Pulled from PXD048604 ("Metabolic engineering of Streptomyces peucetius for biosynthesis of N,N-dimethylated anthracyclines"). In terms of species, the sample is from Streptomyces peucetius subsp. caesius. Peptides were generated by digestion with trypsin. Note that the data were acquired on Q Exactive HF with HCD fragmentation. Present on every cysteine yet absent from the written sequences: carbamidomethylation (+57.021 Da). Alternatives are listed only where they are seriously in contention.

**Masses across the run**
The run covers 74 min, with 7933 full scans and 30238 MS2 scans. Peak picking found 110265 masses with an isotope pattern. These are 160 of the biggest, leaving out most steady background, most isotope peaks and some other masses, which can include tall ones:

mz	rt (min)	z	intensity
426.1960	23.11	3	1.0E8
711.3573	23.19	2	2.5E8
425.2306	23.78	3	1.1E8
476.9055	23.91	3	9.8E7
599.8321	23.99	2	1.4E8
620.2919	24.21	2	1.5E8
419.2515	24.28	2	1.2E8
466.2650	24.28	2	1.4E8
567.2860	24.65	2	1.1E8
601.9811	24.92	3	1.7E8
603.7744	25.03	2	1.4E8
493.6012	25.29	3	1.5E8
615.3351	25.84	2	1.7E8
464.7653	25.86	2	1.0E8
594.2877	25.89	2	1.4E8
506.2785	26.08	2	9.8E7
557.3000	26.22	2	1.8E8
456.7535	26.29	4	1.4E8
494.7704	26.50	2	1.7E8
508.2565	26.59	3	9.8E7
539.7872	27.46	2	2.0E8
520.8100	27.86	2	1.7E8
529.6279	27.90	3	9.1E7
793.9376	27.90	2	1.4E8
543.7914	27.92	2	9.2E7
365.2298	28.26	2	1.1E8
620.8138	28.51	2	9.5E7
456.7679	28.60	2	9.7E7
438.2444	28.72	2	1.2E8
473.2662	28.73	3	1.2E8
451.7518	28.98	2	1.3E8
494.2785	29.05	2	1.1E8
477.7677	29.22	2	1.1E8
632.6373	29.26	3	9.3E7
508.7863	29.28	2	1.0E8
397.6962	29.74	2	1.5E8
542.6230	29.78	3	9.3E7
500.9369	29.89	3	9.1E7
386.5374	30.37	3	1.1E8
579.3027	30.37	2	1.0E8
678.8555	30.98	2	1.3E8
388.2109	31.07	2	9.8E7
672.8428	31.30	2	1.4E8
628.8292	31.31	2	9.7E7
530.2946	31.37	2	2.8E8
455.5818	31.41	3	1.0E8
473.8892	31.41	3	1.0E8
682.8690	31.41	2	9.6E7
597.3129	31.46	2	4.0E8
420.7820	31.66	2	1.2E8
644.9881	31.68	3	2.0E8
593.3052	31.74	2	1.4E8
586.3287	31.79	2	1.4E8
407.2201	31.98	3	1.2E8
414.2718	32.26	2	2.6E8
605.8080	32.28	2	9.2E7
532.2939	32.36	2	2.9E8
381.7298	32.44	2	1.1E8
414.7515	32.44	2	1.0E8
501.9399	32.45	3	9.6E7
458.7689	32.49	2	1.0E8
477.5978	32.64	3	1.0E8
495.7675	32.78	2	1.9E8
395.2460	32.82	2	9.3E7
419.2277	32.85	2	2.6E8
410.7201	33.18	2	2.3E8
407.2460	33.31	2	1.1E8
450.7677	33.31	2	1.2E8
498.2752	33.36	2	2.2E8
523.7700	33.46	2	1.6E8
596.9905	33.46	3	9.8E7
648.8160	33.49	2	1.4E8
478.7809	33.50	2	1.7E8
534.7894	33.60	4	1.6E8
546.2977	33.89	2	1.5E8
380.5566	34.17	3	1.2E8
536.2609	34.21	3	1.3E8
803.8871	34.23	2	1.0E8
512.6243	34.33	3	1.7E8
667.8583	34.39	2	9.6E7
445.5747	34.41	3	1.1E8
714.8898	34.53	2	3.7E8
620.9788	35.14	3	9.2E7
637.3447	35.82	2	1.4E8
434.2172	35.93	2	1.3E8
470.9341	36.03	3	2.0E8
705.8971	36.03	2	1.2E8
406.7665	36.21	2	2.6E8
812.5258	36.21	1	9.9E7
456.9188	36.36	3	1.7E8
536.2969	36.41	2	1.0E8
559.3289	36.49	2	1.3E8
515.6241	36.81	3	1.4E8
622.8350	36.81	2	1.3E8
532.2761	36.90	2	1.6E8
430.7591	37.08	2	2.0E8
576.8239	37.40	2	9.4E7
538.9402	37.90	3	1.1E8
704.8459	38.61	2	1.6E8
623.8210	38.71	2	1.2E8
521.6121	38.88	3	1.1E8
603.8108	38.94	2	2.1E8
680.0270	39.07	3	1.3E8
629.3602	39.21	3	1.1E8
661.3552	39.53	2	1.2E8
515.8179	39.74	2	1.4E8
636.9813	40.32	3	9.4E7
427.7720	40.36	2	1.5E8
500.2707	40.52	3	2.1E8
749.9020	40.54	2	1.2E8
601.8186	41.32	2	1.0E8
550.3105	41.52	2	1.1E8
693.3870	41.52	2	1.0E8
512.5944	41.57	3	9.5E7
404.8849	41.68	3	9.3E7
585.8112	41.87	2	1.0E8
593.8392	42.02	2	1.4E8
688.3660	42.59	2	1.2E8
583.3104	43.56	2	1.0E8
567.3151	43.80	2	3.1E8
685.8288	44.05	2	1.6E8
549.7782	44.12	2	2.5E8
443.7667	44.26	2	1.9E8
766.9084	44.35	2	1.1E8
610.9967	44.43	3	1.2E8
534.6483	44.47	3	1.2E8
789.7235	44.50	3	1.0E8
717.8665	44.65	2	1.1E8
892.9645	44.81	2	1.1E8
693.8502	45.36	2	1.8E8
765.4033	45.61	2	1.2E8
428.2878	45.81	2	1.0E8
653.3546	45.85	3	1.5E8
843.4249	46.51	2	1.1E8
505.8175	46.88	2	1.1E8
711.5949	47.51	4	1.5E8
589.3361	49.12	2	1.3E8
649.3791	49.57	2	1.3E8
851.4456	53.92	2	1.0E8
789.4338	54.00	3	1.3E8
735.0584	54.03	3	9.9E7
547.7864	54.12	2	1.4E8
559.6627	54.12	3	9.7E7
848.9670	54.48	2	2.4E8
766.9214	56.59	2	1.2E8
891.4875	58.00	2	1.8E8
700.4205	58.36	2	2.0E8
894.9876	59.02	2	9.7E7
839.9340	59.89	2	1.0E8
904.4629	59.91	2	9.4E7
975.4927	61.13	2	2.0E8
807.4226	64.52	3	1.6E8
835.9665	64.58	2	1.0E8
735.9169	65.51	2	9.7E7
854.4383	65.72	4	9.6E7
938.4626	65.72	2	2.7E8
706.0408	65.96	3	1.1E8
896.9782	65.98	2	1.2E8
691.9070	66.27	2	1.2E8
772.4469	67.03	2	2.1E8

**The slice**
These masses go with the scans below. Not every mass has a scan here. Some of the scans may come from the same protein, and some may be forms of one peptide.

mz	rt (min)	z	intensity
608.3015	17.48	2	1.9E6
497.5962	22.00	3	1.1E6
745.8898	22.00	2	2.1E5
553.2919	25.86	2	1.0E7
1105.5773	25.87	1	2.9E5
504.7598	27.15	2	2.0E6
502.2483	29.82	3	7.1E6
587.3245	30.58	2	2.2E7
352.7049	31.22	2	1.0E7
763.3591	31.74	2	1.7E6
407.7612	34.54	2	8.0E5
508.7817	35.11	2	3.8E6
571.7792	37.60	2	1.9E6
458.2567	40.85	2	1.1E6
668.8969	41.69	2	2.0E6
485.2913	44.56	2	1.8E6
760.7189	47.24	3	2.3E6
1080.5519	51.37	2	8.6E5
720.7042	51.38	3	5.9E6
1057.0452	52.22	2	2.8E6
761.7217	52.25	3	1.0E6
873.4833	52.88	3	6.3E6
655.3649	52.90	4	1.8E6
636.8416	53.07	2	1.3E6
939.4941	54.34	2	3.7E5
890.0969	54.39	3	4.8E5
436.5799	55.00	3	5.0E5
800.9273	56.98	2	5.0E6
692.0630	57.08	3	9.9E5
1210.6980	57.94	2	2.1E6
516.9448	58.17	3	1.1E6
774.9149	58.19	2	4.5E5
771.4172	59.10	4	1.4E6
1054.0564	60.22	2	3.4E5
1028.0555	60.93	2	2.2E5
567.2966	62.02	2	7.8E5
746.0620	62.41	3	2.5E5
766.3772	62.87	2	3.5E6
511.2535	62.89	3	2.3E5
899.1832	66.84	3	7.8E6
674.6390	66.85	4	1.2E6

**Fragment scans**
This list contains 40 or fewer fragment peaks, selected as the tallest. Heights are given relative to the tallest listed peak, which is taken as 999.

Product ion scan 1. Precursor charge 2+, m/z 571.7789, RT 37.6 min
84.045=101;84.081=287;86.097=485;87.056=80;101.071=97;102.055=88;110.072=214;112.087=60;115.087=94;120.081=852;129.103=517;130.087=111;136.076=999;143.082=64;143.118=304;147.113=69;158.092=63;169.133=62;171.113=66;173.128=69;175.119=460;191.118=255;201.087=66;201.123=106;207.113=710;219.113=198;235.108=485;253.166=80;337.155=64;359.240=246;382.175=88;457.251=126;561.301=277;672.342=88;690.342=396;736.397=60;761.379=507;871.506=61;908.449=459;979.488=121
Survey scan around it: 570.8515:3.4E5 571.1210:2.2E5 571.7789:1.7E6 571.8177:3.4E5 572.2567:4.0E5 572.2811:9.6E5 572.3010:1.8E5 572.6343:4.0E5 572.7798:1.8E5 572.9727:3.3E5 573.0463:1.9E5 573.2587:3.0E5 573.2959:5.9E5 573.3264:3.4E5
Rank 1: YAFAESDLAR [0.99]
From: LCP family protein (OGH68_13875, A0ABY6I645)
Fragment ions: [(136.08, "immonium Y"), (120.08, "immonium F"), (207.11, "a2"), (761.38, "y7"), (86.10, "immonium L/I"), (235.11, "b2"), (175.12, "y1"), (908.45, "y8"), (690.34, "y6"), (561.30, "y5"), (191.12, "int AF-CO"), (359.24, "y3"), (219.11, "int AF"), (979.49, "y9"), (84.05, "immonium E-H2O"), (382.18, "b3"), (102.06, "immonium E"), (201.09, "int AE"), (158.09, "y1-NH3"), (112.09, "immonium R-NH3")]

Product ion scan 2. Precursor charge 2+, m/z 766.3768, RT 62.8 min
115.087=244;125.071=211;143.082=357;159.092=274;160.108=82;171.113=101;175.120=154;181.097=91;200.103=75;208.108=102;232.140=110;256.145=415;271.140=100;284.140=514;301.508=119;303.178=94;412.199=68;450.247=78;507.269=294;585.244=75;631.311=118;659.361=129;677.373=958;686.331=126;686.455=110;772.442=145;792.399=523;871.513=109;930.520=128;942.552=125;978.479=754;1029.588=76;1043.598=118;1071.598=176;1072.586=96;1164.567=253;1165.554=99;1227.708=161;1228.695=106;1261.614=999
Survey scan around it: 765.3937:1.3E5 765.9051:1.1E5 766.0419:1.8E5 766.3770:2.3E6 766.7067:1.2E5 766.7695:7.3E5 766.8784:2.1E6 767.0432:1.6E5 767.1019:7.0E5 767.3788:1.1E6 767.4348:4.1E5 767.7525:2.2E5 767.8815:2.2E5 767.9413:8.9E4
Rank 1: AAQPWWDGLGFAGR [0.99]
Fragment ions: [(1261.61, "y11"), (677.37, "y7"), (978.48, "y9"), (792.40, "y8"), (284.14, "int PW"), (256.15, "int PW-CO"), (143.08, "b2"), (507.27, "y5"), (159.09, "immonium W"), (1164.57, "y10"), (115.09, "a2"), (125.07, "b2-H2O"), (175.12, "y1"), (686.33, "y12-H2O++"), (631.31, "y11++"), (232.14, "y2"), (171.11, "int GL"), (271.14, "b3"), (303.18, "y3"), (450.25, "y4"), (200.10, "int AQ"), (585.24, "int PWWD"), (412.20, "int QPW")]

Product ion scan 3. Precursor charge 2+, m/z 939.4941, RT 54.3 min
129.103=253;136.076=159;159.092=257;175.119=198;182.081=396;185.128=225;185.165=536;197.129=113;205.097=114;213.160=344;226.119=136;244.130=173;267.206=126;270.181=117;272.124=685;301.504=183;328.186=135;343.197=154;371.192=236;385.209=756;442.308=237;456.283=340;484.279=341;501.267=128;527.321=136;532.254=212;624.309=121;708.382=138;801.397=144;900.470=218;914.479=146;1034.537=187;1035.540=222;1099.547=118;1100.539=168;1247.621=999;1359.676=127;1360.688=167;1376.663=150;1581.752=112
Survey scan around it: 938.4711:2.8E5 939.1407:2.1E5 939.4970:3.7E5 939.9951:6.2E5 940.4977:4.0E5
Rank 1: IVDGVITEEDVKVVEAY [0.90]
Fragment ions: [(385.21, "b4"), (272.12, "int VDG"), (185.17, "a2"), (182.08, "y1"), (213.16, "b2"), (484.28, "b5"), (456.28, "a5"), (371.19, "int VDGV"), (136.08, "immonium Y"), (343.20, "int DVK"), (328.19, "b3"), (270.18, "int GVI")]

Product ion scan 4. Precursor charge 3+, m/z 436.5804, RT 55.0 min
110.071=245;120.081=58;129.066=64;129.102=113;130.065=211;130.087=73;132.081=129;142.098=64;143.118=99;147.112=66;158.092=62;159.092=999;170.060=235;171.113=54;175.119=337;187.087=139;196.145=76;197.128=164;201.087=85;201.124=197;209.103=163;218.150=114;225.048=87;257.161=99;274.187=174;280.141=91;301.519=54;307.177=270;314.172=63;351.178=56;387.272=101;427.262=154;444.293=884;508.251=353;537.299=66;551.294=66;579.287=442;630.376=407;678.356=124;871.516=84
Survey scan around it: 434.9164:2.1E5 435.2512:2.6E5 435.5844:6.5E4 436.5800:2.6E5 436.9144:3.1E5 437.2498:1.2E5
Rank 1: DLAHAAVWGLVR [0.99]
Fragment ions: [(159.09, "immonium W"), (444.29, "y4"), (579.29, "b6"), (630.38, "y5"), (508.25, "b5"), (175.12, "y1"), (307.18, "y5-NH3++"), (110.07, "immonium H"), (201.12, "a2"), (274.19, "y2"), (209.10, "int AH"), (427.26, "y4-NH3"), (678.36, "b7"), (387.27, "y3"), (257.16, "y2-NH3"), (143.12, "int AV-CO"), (280.14, "int AHA"), (871.52, "y8"), (551.29, "a6"), (158.09, "y1-NH3"), (351.18, "int AHAA"), (171.11, "int AV")]

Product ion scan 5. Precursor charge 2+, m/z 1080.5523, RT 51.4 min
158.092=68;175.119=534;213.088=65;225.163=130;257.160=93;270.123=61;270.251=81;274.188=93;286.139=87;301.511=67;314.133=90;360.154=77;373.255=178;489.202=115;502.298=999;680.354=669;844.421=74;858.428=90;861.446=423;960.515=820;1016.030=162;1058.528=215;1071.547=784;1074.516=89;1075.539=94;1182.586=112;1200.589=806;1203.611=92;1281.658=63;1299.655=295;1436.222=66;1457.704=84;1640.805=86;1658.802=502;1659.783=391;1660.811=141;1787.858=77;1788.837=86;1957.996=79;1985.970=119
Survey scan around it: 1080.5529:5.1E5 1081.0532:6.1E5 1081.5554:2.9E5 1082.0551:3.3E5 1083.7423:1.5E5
Rank 1: ETTLGALDRQDVPFDEVVR [0.99]
Fragment ions: [(502.30, "y4"), (960.52, "y8"), (1200.59, "b11"), (1071.55, "precursor-H2O++"), (680.35, "y11++"), (175.12, "y1"), (1658.80, "b15"), (861.45, "y7"), (1299.66, "b12"), (373.26, "y3"), (1016.03, "y18++"), (1985.97, "b18"), (1182.59, "b11-H2O"), (1075.54, "y9"), (274.19, "y2"), (257.16, "y2-NH3"), (1203.61, "y10"), (314.13, "b3-H2O"), (1640.81, "b15-H2O"), (1457.70, "y12-NH3"), (1958.00, "a18"), (1787.86, "b16"), (360.15, "int PFD"), (844.42, "y7-NH3"), (158.09, "y1-NH3"), (213.09, "b2-H2O")]

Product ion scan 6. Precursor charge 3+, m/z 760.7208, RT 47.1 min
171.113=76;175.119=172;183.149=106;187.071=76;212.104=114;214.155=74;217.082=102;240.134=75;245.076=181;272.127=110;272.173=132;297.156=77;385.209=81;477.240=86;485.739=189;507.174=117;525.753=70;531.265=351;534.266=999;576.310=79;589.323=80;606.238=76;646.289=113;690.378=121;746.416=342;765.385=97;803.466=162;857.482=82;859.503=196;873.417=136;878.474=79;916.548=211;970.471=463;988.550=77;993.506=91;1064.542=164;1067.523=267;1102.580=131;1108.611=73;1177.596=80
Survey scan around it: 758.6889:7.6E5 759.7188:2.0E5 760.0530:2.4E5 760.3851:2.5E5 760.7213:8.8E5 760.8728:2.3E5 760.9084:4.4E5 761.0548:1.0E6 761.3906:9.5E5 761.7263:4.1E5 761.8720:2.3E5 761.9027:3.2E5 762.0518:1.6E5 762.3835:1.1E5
Rank 1: none found

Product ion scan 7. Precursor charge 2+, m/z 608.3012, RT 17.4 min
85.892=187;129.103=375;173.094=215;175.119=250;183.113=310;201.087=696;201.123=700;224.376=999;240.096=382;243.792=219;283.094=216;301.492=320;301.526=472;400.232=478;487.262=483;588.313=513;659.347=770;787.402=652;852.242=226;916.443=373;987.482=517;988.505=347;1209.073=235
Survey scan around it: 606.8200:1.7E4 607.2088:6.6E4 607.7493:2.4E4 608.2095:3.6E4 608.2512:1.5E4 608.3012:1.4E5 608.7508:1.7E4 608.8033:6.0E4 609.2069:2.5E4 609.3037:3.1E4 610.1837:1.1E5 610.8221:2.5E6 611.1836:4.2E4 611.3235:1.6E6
Rank 1: EVAEQATSPQR [0.99]
Fragment ions: [(659.35, "y6"), (201.12, "a2"), (201.09, "int AE"), (787.40, "y7"), (987.48, "y9"), (588.31, "y5"), (487.26, "y4"), (400.23, "y3"), (916.44, "y8"), (175.12, "y1"), (173.09, "int AT")]

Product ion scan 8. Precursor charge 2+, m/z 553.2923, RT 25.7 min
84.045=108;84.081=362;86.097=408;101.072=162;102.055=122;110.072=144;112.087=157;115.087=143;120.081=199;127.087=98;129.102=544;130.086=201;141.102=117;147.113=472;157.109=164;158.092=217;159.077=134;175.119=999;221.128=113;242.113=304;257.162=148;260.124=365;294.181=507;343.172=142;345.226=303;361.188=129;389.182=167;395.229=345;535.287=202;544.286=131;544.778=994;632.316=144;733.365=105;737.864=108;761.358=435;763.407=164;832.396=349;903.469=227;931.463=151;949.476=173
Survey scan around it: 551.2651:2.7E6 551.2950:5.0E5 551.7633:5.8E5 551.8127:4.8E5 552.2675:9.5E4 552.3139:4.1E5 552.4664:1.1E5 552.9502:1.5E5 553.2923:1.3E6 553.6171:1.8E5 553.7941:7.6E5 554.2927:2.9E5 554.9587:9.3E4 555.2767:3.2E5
Rank 1: RGEAFAEAVR [0.99]
From: UDP-N-acetylmuramoylalanine--D-glutamate ligase (murD, A0ABY6I700)
Fragment ions: [(175.12, "y1"), (544.78, "precursor-NH3++"), (761.36, "b7"), (832.40, "b8"), (345.23, "y3"), (903.47, "a9"), (158.09, "y1-NH3"), (120.08, "immonium F"), (949.48, "y9"), (157.11, "y1-H2O"), (763.41, "y7"), (112.09, "immonium R-NH3"), (931.46, "b9"), (257.16, "y2-NH3"), (632.32, "b6"), (343.17, "b3"), (544.29, "precursor-H2O++"), (102.06, "immonium E"), (84.05, "immonium E-H2O"), (733.37, "a7")]

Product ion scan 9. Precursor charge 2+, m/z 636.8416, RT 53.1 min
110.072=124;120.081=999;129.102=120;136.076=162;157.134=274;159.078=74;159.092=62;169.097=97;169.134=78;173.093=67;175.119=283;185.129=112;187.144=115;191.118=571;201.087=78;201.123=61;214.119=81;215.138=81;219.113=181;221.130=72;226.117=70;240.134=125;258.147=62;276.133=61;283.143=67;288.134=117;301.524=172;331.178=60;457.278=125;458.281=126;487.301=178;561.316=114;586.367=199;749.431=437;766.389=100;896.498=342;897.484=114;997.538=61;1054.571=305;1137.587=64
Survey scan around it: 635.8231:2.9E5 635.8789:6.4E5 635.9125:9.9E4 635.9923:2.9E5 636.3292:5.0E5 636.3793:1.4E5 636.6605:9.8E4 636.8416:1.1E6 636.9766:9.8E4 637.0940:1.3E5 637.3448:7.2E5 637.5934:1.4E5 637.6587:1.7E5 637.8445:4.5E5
Rank 1: AFGTFYVNVVR [0.99]
Fragment ions: [(120.08, "immonium F"), (191.12, "a2"), (749.43, "y6"), (896.50, "y7"), (1054.57, "y9"), (175.12, "y1"), (586.37, "y5"), (219.11, "b2"), (487.30, "y4"), (136.08, "immonium Y"), (214.12, "int VN"), (159.08, "int GT"), (997.54, "y8"), (276.13, "b3")]

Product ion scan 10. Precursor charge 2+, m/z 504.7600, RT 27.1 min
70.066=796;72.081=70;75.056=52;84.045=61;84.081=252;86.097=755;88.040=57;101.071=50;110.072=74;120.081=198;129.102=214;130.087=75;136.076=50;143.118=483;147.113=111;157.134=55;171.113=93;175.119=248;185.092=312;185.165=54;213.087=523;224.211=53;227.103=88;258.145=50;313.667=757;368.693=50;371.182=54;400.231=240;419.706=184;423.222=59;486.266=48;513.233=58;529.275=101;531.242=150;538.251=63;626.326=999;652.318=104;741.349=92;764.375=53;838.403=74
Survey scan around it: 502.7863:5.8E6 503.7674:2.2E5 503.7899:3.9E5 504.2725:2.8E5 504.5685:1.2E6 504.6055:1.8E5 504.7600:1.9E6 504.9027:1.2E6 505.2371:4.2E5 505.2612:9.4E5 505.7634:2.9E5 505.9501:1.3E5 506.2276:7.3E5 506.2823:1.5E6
Rank 1: GIPDPEGPAR [0.99]
Fragment ions: [(626.33, "y6"), (70.07, "immonium P"), (313.67, "y6++"), (86.10, "immonium L/I"), (213.09, "int PD"), (143.12, "a2"), (185.09, "int PD-CO"), (175.12, "y1"), (400.23, "y4"), (419.71, "y8++"), (529.28, "y5"), (171.11, "b2"), (741.35, "y7"), (227.10, "int PE"), (838.40, "y8"), (84.05, "immonium E-H2O"), (423.22, "int IPDP"), (88.04, "immonium D"), (371.18, "y7++")]

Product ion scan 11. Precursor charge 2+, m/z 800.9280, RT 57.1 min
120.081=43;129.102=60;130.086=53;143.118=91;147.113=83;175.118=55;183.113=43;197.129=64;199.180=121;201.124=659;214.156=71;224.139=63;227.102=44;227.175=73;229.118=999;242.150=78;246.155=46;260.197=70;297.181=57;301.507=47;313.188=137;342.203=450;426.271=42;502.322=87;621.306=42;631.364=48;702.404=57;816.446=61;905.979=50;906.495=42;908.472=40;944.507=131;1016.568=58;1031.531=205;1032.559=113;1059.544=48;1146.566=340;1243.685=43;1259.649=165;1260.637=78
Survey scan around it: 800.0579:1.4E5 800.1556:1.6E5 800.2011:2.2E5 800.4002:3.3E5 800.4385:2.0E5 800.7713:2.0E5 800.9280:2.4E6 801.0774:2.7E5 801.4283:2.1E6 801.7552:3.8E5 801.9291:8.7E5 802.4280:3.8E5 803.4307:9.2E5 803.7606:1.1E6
Rank 1: DLLLDSGANAEEILK [0.99]
Fragment ions: [(229.12, "b2"), (201.12, "a2"), (342.20, "b3"), (1146.57, "y11"), (1031.53, "y10"), (1259.65, "y12"), (944.51, "y9"), (199.18, "int LL-CO"), (502.32, "y4"), (147.11, "y1"), (227.18, "int LL"), (260.20, "y2"), (816.45, "y7"), (129.10, "y1-H2O"), (702.40, "y6"), (130.09, "y1-NH3"), (631.36, "y5")]

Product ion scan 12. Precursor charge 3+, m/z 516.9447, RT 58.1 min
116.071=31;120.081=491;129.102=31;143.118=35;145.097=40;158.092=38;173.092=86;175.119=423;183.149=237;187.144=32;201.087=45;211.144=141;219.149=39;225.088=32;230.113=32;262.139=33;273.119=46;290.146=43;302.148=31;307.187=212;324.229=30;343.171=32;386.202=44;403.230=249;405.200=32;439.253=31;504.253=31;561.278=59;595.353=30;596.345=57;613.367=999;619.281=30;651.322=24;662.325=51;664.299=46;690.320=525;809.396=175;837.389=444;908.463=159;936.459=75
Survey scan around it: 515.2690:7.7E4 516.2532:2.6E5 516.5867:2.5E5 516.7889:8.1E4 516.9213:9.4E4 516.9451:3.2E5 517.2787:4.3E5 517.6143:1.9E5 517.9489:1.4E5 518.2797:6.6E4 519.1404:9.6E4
Rank 1: ADRFAEFVPLLDR [0.99]
Fragment ions: [(613.37, "y5"), (690.32, "b6"), (120.08, "immonium F"), (837.39, "b7"), (175.12, "y1"), (403.23, "y3"), (183.15, "int PL-CO"), (307.19, "y5++"), (809.40, "a7"), (908.46, "a8"), (211.14, "int PL"), (173.09, "int AE-CO"), (936.46, "b8"), (561.28, "b5"), (596.35, "y5-NH3"), (662.33, "a6"), (273.12, "y2-NH3"), (201.09, "int AE"), (386.20, "y3-NH3"), (290.15, "y2"), (158.09, "y1-NH3"), (343.17, "b3"), (439.25, "int PLLD"), (504.25, "int RFAE"), (595.35, "y5-H2O"), (324.23, "int PLL")]

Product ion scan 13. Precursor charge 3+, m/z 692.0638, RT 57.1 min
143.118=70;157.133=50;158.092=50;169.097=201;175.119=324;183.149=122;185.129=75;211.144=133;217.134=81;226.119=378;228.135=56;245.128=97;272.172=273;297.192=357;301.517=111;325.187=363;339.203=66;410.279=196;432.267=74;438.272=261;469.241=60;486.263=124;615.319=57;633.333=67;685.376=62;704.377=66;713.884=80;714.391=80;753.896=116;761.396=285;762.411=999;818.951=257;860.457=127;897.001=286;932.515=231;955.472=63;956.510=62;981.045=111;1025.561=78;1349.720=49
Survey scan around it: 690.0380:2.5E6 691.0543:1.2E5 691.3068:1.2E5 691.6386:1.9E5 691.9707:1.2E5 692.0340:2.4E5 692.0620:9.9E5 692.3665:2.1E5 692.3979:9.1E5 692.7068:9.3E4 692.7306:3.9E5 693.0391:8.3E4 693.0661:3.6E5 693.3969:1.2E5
Rank 1: not identified
Part of the spectrum fits: LAETGTVEATAAVVGAFPVDR (3+, m/z 692.03): y1 175.12, b2 185.13, y4 486.26, y5 633.33, y6 704.38, y7 761.40, y8 860.46

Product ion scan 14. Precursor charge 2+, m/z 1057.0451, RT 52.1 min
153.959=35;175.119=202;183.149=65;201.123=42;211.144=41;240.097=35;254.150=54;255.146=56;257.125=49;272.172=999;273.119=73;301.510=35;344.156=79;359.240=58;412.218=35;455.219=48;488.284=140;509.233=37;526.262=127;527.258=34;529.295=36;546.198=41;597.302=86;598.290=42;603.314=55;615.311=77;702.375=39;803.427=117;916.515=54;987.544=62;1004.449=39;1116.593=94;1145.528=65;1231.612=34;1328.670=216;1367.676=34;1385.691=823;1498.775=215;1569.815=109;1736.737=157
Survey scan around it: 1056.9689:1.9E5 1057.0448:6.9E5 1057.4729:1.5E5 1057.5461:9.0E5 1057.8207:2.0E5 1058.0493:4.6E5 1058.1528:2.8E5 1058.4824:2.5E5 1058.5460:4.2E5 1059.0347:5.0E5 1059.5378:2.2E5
Rank 1: ASLSGQAIGPDEAITVDEALR [0.99]
Fragment ions: [(1385.69, "y13"), (1328.67, "y12"), (1498.78, "y14"), (175.12, "y1"), (488.28, "y4"), (526.26, "b6-H2O"), (803.43, "y7"), (1569.82, "y15"), (1116.59, "y10"), (597.30, "b7-H2O"), (344.16, "int SGQA"), (615.31, "b7"), (273.12, "int SGQ"), (987.54, "y9"), (359.24, "y3"), (603.31, "y5"), (916.52, "y8"), (254.15, "b3-H2O"), (257.13, "int GQA"), (598.29, "b7-NH3"), (201.12, "int SL"), (702.38, "y6"), (1231.61, "y11"), (1367.68, "y13-H2O")]

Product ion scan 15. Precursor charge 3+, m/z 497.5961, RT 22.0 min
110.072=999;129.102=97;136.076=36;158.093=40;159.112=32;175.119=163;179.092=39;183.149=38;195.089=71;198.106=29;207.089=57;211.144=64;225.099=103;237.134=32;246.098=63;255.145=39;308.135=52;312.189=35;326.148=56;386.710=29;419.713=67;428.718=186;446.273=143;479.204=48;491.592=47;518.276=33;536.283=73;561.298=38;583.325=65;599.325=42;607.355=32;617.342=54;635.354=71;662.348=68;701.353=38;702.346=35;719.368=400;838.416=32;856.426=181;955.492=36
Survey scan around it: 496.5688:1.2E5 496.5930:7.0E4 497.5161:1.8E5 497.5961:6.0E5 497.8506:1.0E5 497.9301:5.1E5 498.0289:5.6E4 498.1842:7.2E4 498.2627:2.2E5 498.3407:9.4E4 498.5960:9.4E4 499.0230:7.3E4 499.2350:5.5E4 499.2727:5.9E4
Rank 1: HSTPLVHGTDTVAR [0.99]
Fragment ions: [(110.07, "immonium H"), (719.37, "y7"), (428.72, "y8++"), (856.43, "y8"), (175.12, "y1"), (446.27, "y4"), (225.10, "b2"), (536.28, "b5"), (635.35, "b6"), (195.09, "int HG"), (662.35, "y6"), (419.71, "y8-H2O++"), (583.33, "y11++"), (211.14, "int PL"), (207.09, "b2-H2O"), (326.15, "b3"), (617.34, "b6-H2O"), (308.14, "b3-H2O"), (491.59, "precursor-H2O+++"), (158.09, "y1-NH3"), (183.15, "int PL-CO"), (561.30, "y5"), (701.35, "y7-H2O"), (955.49, "y9"), (702.35, "y7-NH3"), (518.28, "b5-H2O"), (607.36, "a6"), (838.42, "y8-H2O"), (237.13, "int VH"), (386.71, "b7++")]

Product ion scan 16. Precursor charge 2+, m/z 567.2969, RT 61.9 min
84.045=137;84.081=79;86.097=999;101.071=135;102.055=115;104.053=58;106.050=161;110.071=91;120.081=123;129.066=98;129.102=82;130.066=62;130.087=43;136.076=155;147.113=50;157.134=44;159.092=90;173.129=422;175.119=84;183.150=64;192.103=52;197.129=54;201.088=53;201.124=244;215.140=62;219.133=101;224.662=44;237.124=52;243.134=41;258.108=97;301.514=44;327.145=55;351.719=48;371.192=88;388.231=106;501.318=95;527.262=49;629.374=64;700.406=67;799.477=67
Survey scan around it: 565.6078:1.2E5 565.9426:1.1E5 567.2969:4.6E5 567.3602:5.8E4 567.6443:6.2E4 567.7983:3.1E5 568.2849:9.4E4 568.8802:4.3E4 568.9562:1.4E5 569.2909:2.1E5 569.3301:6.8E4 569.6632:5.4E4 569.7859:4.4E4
Rank 1: TVASWLGAELS [0.50]
Fragment ions: [(86.10, "immonium L/I"), (173.13, "a2"), (201.12, "b2"), (106.05, "y1"), (84.05, "immonium E-H2O"), (101.07, "int GA-CO"), (102.06, "immonium E"), (219.13, "y2"), (129.07, "int GA"), (258.11, "int GAE"), (159.09, "immonium W"), (371.19, "int LGAE"), (215.14, "int EL-CO"), (201.09, "int AE"), (527.26, "b5-H2O"), (243.13, "int EL")]

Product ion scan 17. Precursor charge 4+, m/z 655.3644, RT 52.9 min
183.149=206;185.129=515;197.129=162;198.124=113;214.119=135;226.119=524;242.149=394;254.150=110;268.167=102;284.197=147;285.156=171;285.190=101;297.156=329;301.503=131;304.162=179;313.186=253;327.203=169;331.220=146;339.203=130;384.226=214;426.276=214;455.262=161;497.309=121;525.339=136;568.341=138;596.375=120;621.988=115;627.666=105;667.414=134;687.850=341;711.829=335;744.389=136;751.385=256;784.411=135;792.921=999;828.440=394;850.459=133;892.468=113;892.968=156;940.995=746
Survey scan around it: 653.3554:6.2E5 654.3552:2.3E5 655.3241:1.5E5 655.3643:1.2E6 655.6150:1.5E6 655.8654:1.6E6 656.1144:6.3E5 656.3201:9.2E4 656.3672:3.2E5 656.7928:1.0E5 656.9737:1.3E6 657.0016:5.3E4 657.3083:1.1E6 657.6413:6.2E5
Rank 1: ALVAAVAAAPQAPLSQAEILSGEERR [0.99]
Fragment ions: [(792.92, "y14++"), (941.00, "y17++"), (226.12, "int PQ"), (185.13, "b2"), (828.44, "y15++"), (242.15, "int VAA"), (687.85, "y12++"), (297.16, "int APQ"), (313.19, "int AAVA"), (892.97, "y16++ M+1"), (284.20, "b3"), (331.22, "y2"), (525.34, "b6"), (744.39, "y13++"), (784.41, "y14-NH3++"), (214.12, "int AAA"), (667.41, "b8"), (596.38, "b7"), (198.12, "int PQ-CO"), (892.47, "y16++"), (627.67, "y17+++")]

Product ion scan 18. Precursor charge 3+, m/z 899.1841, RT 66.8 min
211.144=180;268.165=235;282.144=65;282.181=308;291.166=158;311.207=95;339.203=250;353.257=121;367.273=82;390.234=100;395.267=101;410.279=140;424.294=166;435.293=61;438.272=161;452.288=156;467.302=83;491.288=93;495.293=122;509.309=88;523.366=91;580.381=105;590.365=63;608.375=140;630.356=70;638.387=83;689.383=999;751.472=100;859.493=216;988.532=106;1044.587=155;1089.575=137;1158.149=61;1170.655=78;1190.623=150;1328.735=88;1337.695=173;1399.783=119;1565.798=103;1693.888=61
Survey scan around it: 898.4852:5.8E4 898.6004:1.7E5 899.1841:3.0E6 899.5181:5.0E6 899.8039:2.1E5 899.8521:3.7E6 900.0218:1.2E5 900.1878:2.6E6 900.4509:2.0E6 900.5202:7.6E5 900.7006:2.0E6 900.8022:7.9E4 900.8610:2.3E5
Rank 1: LGPLAGVPLALKDIFTTEGIPTTVGSK [0.99]
Fragment ions: [(689.38, "y7"), (282.18, "int PLA"), (339.20, "int GPLA"), (268.17, "b3"), (859.49, "y9"), (211.14, "int PL"), (1337.70, "y13"), (424.29, "a5"), (438.27, "int PLAGV"), (291.17, "y3"), (452.29, "b5"), (1044.59, "y20++"), (1190.62, "y12"), (608.38, "b7"), (1089.58, "y11"), (988.53, "y10"), (580.38, "a7"), (1565.80, "y15"), (395.27, "int PLAL"), (390.23, "y4"), (491.29, "y5"), (509.31, "b6"), (638.39, "int PLALKD"), (590.37, "b7-H2O"), (1158.15, "y23++"), (1693.89, "y16")]

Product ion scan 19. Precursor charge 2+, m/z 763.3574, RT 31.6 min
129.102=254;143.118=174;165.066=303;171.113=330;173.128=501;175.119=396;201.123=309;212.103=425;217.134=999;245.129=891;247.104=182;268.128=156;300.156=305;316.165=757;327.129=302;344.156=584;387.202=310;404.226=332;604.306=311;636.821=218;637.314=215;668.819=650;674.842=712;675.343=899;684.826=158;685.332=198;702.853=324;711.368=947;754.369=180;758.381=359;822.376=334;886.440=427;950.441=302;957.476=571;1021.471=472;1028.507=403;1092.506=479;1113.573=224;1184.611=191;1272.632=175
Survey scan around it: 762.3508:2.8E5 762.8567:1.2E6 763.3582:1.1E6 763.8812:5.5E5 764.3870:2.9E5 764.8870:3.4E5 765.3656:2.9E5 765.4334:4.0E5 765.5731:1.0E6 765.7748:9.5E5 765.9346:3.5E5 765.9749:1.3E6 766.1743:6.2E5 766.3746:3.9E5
Rank 1: unknown

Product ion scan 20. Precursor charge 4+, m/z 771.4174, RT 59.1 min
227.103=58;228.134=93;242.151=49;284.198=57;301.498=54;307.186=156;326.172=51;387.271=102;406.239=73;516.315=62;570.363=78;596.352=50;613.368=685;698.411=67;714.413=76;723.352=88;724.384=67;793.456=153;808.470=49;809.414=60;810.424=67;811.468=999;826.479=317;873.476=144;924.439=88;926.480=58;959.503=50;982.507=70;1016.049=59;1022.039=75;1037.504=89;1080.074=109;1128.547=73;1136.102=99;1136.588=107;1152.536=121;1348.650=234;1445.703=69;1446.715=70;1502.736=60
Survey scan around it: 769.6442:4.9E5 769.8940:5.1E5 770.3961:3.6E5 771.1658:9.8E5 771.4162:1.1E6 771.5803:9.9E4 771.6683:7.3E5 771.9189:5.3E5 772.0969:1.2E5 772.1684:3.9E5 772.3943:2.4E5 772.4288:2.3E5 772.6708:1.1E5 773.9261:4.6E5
Rank 1: KTLQVQAGPPVDLDRFYDLDPTPEVLR [0.90]
Fragment ions: [(811.47, "y7"), (613.37, "y5"), (826.48, "b8"), (307.19, "y5++"), (793.46, "y7-H2O"), (1136.59, "b20++"), (387.27, "y3"), (228.13, "int QV"), (570.36, "b5"), (714.41, "y6"), (406.24, "y7++"), (982.51, "y16++"), (1446.72, "y12-H2O"), (698.41, "b6"), (516.32, "y4"), (227.10, "int PE"), (326.17, "int LDP"), (242.15, "int LQ"), (808.47, "b8-H2O")]

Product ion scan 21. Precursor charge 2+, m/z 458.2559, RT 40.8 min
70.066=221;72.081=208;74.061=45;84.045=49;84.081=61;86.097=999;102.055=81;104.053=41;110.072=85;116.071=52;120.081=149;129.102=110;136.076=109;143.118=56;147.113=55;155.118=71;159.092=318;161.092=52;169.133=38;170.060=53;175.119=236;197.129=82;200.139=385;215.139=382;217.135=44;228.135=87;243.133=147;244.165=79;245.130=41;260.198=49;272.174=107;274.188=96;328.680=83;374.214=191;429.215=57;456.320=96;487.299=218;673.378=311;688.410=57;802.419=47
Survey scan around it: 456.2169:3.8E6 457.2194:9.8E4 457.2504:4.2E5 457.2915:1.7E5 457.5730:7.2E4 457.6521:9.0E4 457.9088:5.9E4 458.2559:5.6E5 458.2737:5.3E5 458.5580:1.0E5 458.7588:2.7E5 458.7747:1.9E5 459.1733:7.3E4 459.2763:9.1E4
Rank 1: LEWLAQR [0.99]
From: BAH domain-containing protein (OGH68_18805, A0ABY6I8I7)
Fragment ions: [(86.10, "immonium L/I"), (215.14, "a2"), (159.09, "immonium W"), (673.38, "y5"), (175.12, "y1"), (487.30, "y4"), (374.21, "y3"), (243.13, "b2"), (328.68, "y5-NH3++"), (102.06, "immonium E"), (429.22, "b3"), (84.05, "immonium E-H2O"), (802.42, "y6")]

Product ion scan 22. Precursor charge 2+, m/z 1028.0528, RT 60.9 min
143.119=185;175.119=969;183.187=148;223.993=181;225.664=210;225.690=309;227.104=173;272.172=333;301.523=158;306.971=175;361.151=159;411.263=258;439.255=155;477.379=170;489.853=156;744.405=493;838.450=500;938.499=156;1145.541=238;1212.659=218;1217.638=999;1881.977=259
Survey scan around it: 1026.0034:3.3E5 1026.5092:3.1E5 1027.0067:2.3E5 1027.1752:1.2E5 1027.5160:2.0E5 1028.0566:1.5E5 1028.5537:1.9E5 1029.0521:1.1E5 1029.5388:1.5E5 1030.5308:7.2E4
Rank 1: none found

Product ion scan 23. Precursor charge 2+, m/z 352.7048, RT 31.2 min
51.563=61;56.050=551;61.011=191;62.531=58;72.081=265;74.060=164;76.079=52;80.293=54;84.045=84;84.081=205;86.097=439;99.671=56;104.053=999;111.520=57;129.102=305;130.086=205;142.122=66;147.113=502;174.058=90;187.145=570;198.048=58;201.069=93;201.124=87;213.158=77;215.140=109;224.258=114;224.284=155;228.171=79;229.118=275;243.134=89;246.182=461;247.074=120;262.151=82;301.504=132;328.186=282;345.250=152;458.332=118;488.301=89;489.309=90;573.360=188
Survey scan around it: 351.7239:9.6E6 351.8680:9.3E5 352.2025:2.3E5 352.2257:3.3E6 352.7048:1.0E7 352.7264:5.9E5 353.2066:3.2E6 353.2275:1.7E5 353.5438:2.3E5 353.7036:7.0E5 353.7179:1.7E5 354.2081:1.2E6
Rank 1: none found

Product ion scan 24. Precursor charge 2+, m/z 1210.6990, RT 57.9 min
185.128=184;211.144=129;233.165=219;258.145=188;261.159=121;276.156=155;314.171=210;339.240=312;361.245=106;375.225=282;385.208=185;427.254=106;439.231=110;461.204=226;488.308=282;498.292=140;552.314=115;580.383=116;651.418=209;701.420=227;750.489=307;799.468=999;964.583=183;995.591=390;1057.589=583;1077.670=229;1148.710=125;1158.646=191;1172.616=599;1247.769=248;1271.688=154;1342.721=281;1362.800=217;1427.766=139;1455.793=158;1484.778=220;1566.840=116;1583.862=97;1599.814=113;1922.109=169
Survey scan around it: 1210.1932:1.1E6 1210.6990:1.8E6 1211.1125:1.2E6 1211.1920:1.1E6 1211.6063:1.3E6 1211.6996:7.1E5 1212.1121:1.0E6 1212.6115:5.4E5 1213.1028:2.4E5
Rank 1: no peptide assigned
Part of the spectrum fits: FLTDPTFDGPGDYPVPGGQVLTK (2+, m/z 1211.11): b2 261.16, y3 361.25, y8 799.47, y10 995.59, y11 1158.65, y15 1484.78

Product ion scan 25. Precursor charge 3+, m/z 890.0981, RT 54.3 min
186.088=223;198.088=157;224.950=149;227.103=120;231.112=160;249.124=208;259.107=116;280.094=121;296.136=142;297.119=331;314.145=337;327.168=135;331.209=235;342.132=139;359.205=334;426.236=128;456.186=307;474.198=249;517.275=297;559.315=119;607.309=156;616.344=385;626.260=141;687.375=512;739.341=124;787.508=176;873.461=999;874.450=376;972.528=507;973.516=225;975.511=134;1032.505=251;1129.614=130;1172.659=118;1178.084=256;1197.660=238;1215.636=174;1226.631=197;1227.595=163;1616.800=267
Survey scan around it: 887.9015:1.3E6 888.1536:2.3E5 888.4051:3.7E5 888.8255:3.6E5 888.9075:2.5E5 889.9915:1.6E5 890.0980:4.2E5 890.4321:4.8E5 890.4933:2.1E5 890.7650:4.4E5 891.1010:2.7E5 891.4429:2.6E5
Rank 1: QGQPEDFHIGGSEASGVVWAVGEGVR [0.90]
Fragment ions: [(873.46, "y8"), (687.38, "y7"), (972.53, "y9"), (616.34, "y6"), (314.15, "b3"), (297.12, "b3-NH3"), (517.28, "y5"), (1616.80, "y17"), (1178.08, "y23++"), (1197.66, "y12-H2O"), (331.21, "y3"), (186.09, "b2"), (1215.64, "y12"), (296.14, "b3-H2O"), (626.26, "int PEDFH"), (342.13, "int PED"), (739.34, "int PEDFHI"), (227.10, "int PE")]

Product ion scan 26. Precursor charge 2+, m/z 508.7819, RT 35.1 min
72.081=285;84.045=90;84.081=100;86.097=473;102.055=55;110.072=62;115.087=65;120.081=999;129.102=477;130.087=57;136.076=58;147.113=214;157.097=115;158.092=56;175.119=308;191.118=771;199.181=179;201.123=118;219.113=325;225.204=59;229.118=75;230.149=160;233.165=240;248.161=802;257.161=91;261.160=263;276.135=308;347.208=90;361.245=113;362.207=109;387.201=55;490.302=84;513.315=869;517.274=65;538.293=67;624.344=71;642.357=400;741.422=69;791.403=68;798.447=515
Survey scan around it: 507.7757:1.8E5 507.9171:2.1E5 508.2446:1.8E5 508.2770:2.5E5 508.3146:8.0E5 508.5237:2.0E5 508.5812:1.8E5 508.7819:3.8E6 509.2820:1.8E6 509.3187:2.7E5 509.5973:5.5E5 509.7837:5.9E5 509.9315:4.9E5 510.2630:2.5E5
Rank 1: AFGVEPAAVR [0.99]
From: UDP-N-acetylmuramoylalanine--D-glutamate ligase (murD, A0ABY6I700)
Fragment ions: [(120.08, "immonium F"), (513.32, "y5"), (191.12, "a2"), (798.45, "y8"), (129.10, "int GV-CO"), (642.36, "y6"), (219.11, "b2"), (175.12, "y1"), (276.14, "b3"), (72.08, "immonium V"), (201.12, "int VE-CO"), (157.10, "int GV"), (257.16, "y5++"), (84.05, "immonium E-H2O"), (229.12, "int VE"), (624.34, "y6-H2O"), (741.42, "y7"), (158.09, "y1-NH3"), (102.06, "immonium E")]

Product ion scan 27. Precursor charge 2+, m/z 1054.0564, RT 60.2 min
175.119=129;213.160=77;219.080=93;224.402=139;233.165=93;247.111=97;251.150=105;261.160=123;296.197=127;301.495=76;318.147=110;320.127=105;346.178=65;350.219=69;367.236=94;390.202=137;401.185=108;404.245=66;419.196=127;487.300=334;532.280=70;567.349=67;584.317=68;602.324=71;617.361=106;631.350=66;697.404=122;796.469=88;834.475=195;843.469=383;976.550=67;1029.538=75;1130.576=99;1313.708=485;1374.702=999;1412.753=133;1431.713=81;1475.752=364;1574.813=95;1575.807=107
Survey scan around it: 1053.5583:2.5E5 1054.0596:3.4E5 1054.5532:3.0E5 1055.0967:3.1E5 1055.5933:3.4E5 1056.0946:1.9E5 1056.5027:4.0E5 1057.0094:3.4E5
Rank 1: VLTAM(+15.99)VTPFTADGALDLAGAR with an M+1 precursor [0.99]
Fragment ions: [(1374.70, "y14"), (843.47, "y9"), (1475.75, "y15"), (487.30, "y5"), (175.12, "y1"), (419.20, "int TAM(+15.99)V"), (296.20, "b3-H2O"), (697.40, "y7-H2O"), (318.15, "int AM(+15.99)V"), (1575.81, "y16 M+1"), (320.13, "int TAM(+15.99)"), (1130.58, "y12"), (247.11, "int M(+15.99)V"), (1574.81, "y16"), (367.24, "b4-H2O"), (219.08, "int AM(+15.99)"), (213.16, "b2"), (1029.54, "y11"), (602.32, "y6"), (532.28, "b5"), (584.32, "y6-H2O"), (567.35, "b6-CH4SO"), (631.35, "b6"), (346.18, "int TPF")]

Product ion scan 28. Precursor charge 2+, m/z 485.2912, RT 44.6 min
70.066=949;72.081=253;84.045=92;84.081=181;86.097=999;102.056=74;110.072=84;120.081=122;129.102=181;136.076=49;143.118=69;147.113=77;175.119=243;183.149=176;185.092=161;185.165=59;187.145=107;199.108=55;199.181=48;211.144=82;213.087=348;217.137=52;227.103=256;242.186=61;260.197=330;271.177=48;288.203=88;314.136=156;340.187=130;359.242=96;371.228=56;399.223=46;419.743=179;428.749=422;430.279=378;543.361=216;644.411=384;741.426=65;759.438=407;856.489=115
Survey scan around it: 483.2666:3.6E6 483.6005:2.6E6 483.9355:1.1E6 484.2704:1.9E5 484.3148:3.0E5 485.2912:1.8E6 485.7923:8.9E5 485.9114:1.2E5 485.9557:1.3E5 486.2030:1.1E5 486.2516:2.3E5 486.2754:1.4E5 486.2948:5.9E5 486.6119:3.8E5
Rank 1: LPDTLAALR [0.99]
Fragment ions: [(86.10, "immonium L/I"), (70.07, "immonium P"), (428.75, "y8++"), (759.44, "y7"), (644.41, "y6"), (430.28, "y4"), (213.09, "int PD"), (175.12, "y1"), (543.36, "y5"), (419.74, "y8-H2O++"), (183.15, "a2"), (185.09, "int PD-CO"), (314.14, "int PDT"), (856.49, "y8"), (359.24, "y3"), (288.20, "y2"), (211.14, "b2"), (741.43, "y7-H2O"), (271.18, "y2-NH3")]

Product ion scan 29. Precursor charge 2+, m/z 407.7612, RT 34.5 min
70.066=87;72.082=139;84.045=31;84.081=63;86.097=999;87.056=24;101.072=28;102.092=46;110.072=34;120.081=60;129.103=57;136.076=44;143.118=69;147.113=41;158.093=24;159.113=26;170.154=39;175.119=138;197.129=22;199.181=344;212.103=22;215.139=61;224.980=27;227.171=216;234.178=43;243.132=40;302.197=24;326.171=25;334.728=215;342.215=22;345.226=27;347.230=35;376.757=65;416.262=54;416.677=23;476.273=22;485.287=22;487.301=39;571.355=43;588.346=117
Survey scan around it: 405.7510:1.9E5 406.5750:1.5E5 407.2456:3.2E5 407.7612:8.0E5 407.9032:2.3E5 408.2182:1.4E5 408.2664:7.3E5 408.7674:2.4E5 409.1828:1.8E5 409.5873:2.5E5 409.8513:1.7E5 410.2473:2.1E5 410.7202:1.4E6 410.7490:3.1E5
Rank 1: ILTAAGLR [0.98]
From: UDP-N-acetylmuramoylalanine--D-glutamate ligase (murD, A0ABY6I700)
Fragment ions: [(86.10, "immonium L/I"), (199.18, "a2"), (227.17, "b2"), (175.12, "y1"), (588.35, "y6"), (215.14, "int LT"), (416.26, "y4"), (487.30, "y5"), (345.23, "y3"), (158.09, "y1-NH3"), (197.13, "int LT-H2O"), (342.22, "y7-H2O++")]

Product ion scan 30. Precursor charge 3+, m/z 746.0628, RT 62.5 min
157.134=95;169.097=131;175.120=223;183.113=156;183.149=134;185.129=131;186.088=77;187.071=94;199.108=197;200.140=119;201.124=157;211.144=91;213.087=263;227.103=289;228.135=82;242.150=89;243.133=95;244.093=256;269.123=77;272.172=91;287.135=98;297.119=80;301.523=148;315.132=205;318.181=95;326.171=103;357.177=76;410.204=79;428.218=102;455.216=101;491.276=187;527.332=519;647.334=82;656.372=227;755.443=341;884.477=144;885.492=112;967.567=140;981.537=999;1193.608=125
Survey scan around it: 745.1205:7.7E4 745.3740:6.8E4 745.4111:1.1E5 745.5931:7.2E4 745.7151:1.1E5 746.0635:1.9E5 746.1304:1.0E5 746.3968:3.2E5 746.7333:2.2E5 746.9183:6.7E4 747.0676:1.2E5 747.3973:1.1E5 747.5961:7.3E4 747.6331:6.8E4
Rank 1: no confident match

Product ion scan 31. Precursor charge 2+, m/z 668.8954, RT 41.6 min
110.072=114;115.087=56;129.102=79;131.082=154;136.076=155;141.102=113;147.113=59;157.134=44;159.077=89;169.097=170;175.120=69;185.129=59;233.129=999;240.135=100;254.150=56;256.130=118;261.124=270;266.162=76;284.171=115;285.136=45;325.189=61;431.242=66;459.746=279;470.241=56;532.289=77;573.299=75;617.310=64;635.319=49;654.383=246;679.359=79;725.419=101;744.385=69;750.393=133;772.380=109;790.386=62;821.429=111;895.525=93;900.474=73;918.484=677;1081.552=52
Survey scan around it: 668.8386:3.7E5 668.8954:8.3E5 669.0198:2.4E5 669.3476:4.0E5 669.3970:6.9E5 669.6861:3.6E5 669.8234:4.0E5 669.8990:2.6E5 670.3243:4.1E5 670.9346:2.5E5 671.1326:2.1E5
Rank 1: LASAVAVAPPEALK [0.90]
Fragment ions: [(654.38, "y6"), (725.42, "y7"), (895.53, "y9"), (129.10, "y1-H2O"), (325.19, "b4-H2O"), (147.11, "y1"), (185.13, "b2"), (254.15, "b3-H2O"), (157.13, "a2")]

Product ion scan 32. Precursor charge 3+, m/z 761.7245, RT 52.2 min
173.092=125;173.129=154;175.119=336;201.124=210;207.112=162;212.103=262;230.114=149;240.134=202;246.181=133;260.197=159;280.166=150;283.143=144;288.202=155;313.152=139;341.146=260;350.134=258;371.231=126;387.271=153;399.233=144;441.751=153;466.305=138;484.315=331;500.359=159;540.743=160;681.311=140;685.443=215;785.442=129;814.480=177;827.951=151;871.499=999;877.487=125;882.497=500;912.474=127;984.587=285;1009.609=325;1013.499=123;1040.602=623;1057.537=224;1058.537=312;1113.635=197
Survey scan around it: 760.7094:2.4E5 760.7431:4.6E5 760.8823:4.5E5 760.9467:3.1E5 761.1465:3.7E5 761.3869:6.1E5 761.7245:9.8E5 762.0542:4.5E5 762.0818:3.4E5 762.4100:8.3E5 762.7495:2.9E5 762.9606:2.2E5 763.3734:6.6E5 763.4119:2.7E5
Rank 1: APHSPFDSSATAELGENALVIR with an M+1 precursor [0.85]
Fragment ions: [(871.50, "y8"), (175.12, "y1"), (984.59, "y9"), (350.13, "int FDS"), (1057.54, "y20++"), (685.44, "y6"), (1113.64, "y10"), (814.48, "y7"), (540.74, "b11-H2O++"), (500.36, "y4"), (288.20, "y2"), (387.27, "y3"), (399.23, "y7-NH3++")]

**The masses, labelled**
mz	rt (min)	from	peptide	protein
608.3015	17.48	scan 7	EVAEQATSPQR	-
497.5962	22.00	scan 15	HSTPLVHGTDTVAR	-
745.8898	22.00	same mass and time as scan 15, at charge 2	HSTPLVHGTDTVAR	-
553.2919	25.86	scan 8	RGEAFAEAVR	murD
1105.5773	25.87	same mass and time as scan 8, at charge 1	RGEAFAEAVR	murD
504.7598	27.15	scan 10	GIPDPEGPAR	-
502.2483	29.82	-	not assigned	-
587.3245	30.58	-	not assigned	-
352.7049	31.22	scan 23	not assigned	-
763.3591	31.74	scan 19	not assigned	-
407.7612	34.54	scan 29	ILTAAGLR	murD
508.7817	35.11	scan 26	AFGVEPAAVR	murD
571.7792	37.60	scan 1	YAFAESDLAR	LCP family protein (A0ABY6I645)
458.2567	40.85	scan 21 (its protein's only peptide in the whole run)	LEWLAQR	BAH domain-containing protein (A0ABY6I8I7) (rests on one peptide)
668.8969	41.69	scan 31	LASAVAVAPPEALK	-
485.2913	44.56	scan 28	LPDTLAALR	-
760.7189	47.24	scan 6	not assigned	-
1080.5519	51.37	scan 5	ETTLGALDRQDVPFDEVVR	-
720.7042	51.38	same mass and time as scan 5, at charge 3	ETTLGALDRQDVPFDEVVR	-
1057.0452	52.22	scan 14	ASLSGQAIGPDEAITVDEALR	-
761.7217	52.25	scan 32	APHSPFDSSATAELGENALVIR with an M+1 precursor	-
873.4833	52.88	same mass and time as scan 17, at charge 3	ALVAAVAAAPQAPLSQAEILSGEERR	-
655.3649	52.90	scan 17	ALVAAVAAAPQAPLSQAEILSGEERR	-
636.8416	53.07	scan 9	AFGTFYVNVVR	-
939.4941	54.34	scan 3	IVDGVITEEDVKVVEAY	-
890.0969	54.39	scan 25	QGQPEDFHIGGSEASGVVWAVGEGVR	-
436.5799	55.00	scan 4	DLAHAAVWGLVR	-
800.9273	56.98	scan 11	DLLLDSGANAEEILK	-
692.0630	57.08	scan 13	not assigned	-
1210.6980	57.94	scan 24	not assigned	-
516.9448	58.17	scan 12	ADRFAEFVPLLDR	-
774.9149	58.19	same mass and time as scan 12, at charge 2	ADRFAEFVPLLDR	-
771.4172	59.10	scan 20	KTLQVQAGPPVDLDRFYDLDPTPEVLR	-
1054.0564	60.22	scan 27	VLTAM(+15.99)VTPFTADGALDLAGAR with an M+1 precursor	-
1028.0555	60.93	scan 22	not assigned	-
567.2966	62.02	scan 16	TVASWLGAELS (uncertain)	-
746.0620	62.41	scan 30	not assigned	-
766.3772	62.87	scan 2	AAQPWWDGLGFAGR	-
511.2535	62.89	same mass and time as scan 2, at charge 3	AAQPWWDGLGFAGR	-
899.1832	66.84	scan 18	LGPLAGVPLALKDIFTTEGIPTTVGSK	-
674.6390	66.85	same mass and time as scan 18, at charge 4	LGPLAGVPLALKDIFTTEGIPTTVGSK	-

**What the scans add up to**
- Scans 8, 26 and 29: 3 peptides of UDP-N-acetylmuramoylalanine--D-glutamate ligase (murD, A0ABY6I700). These scans cover residues 137-144, 308-317 and 459-468 of its 475 residues.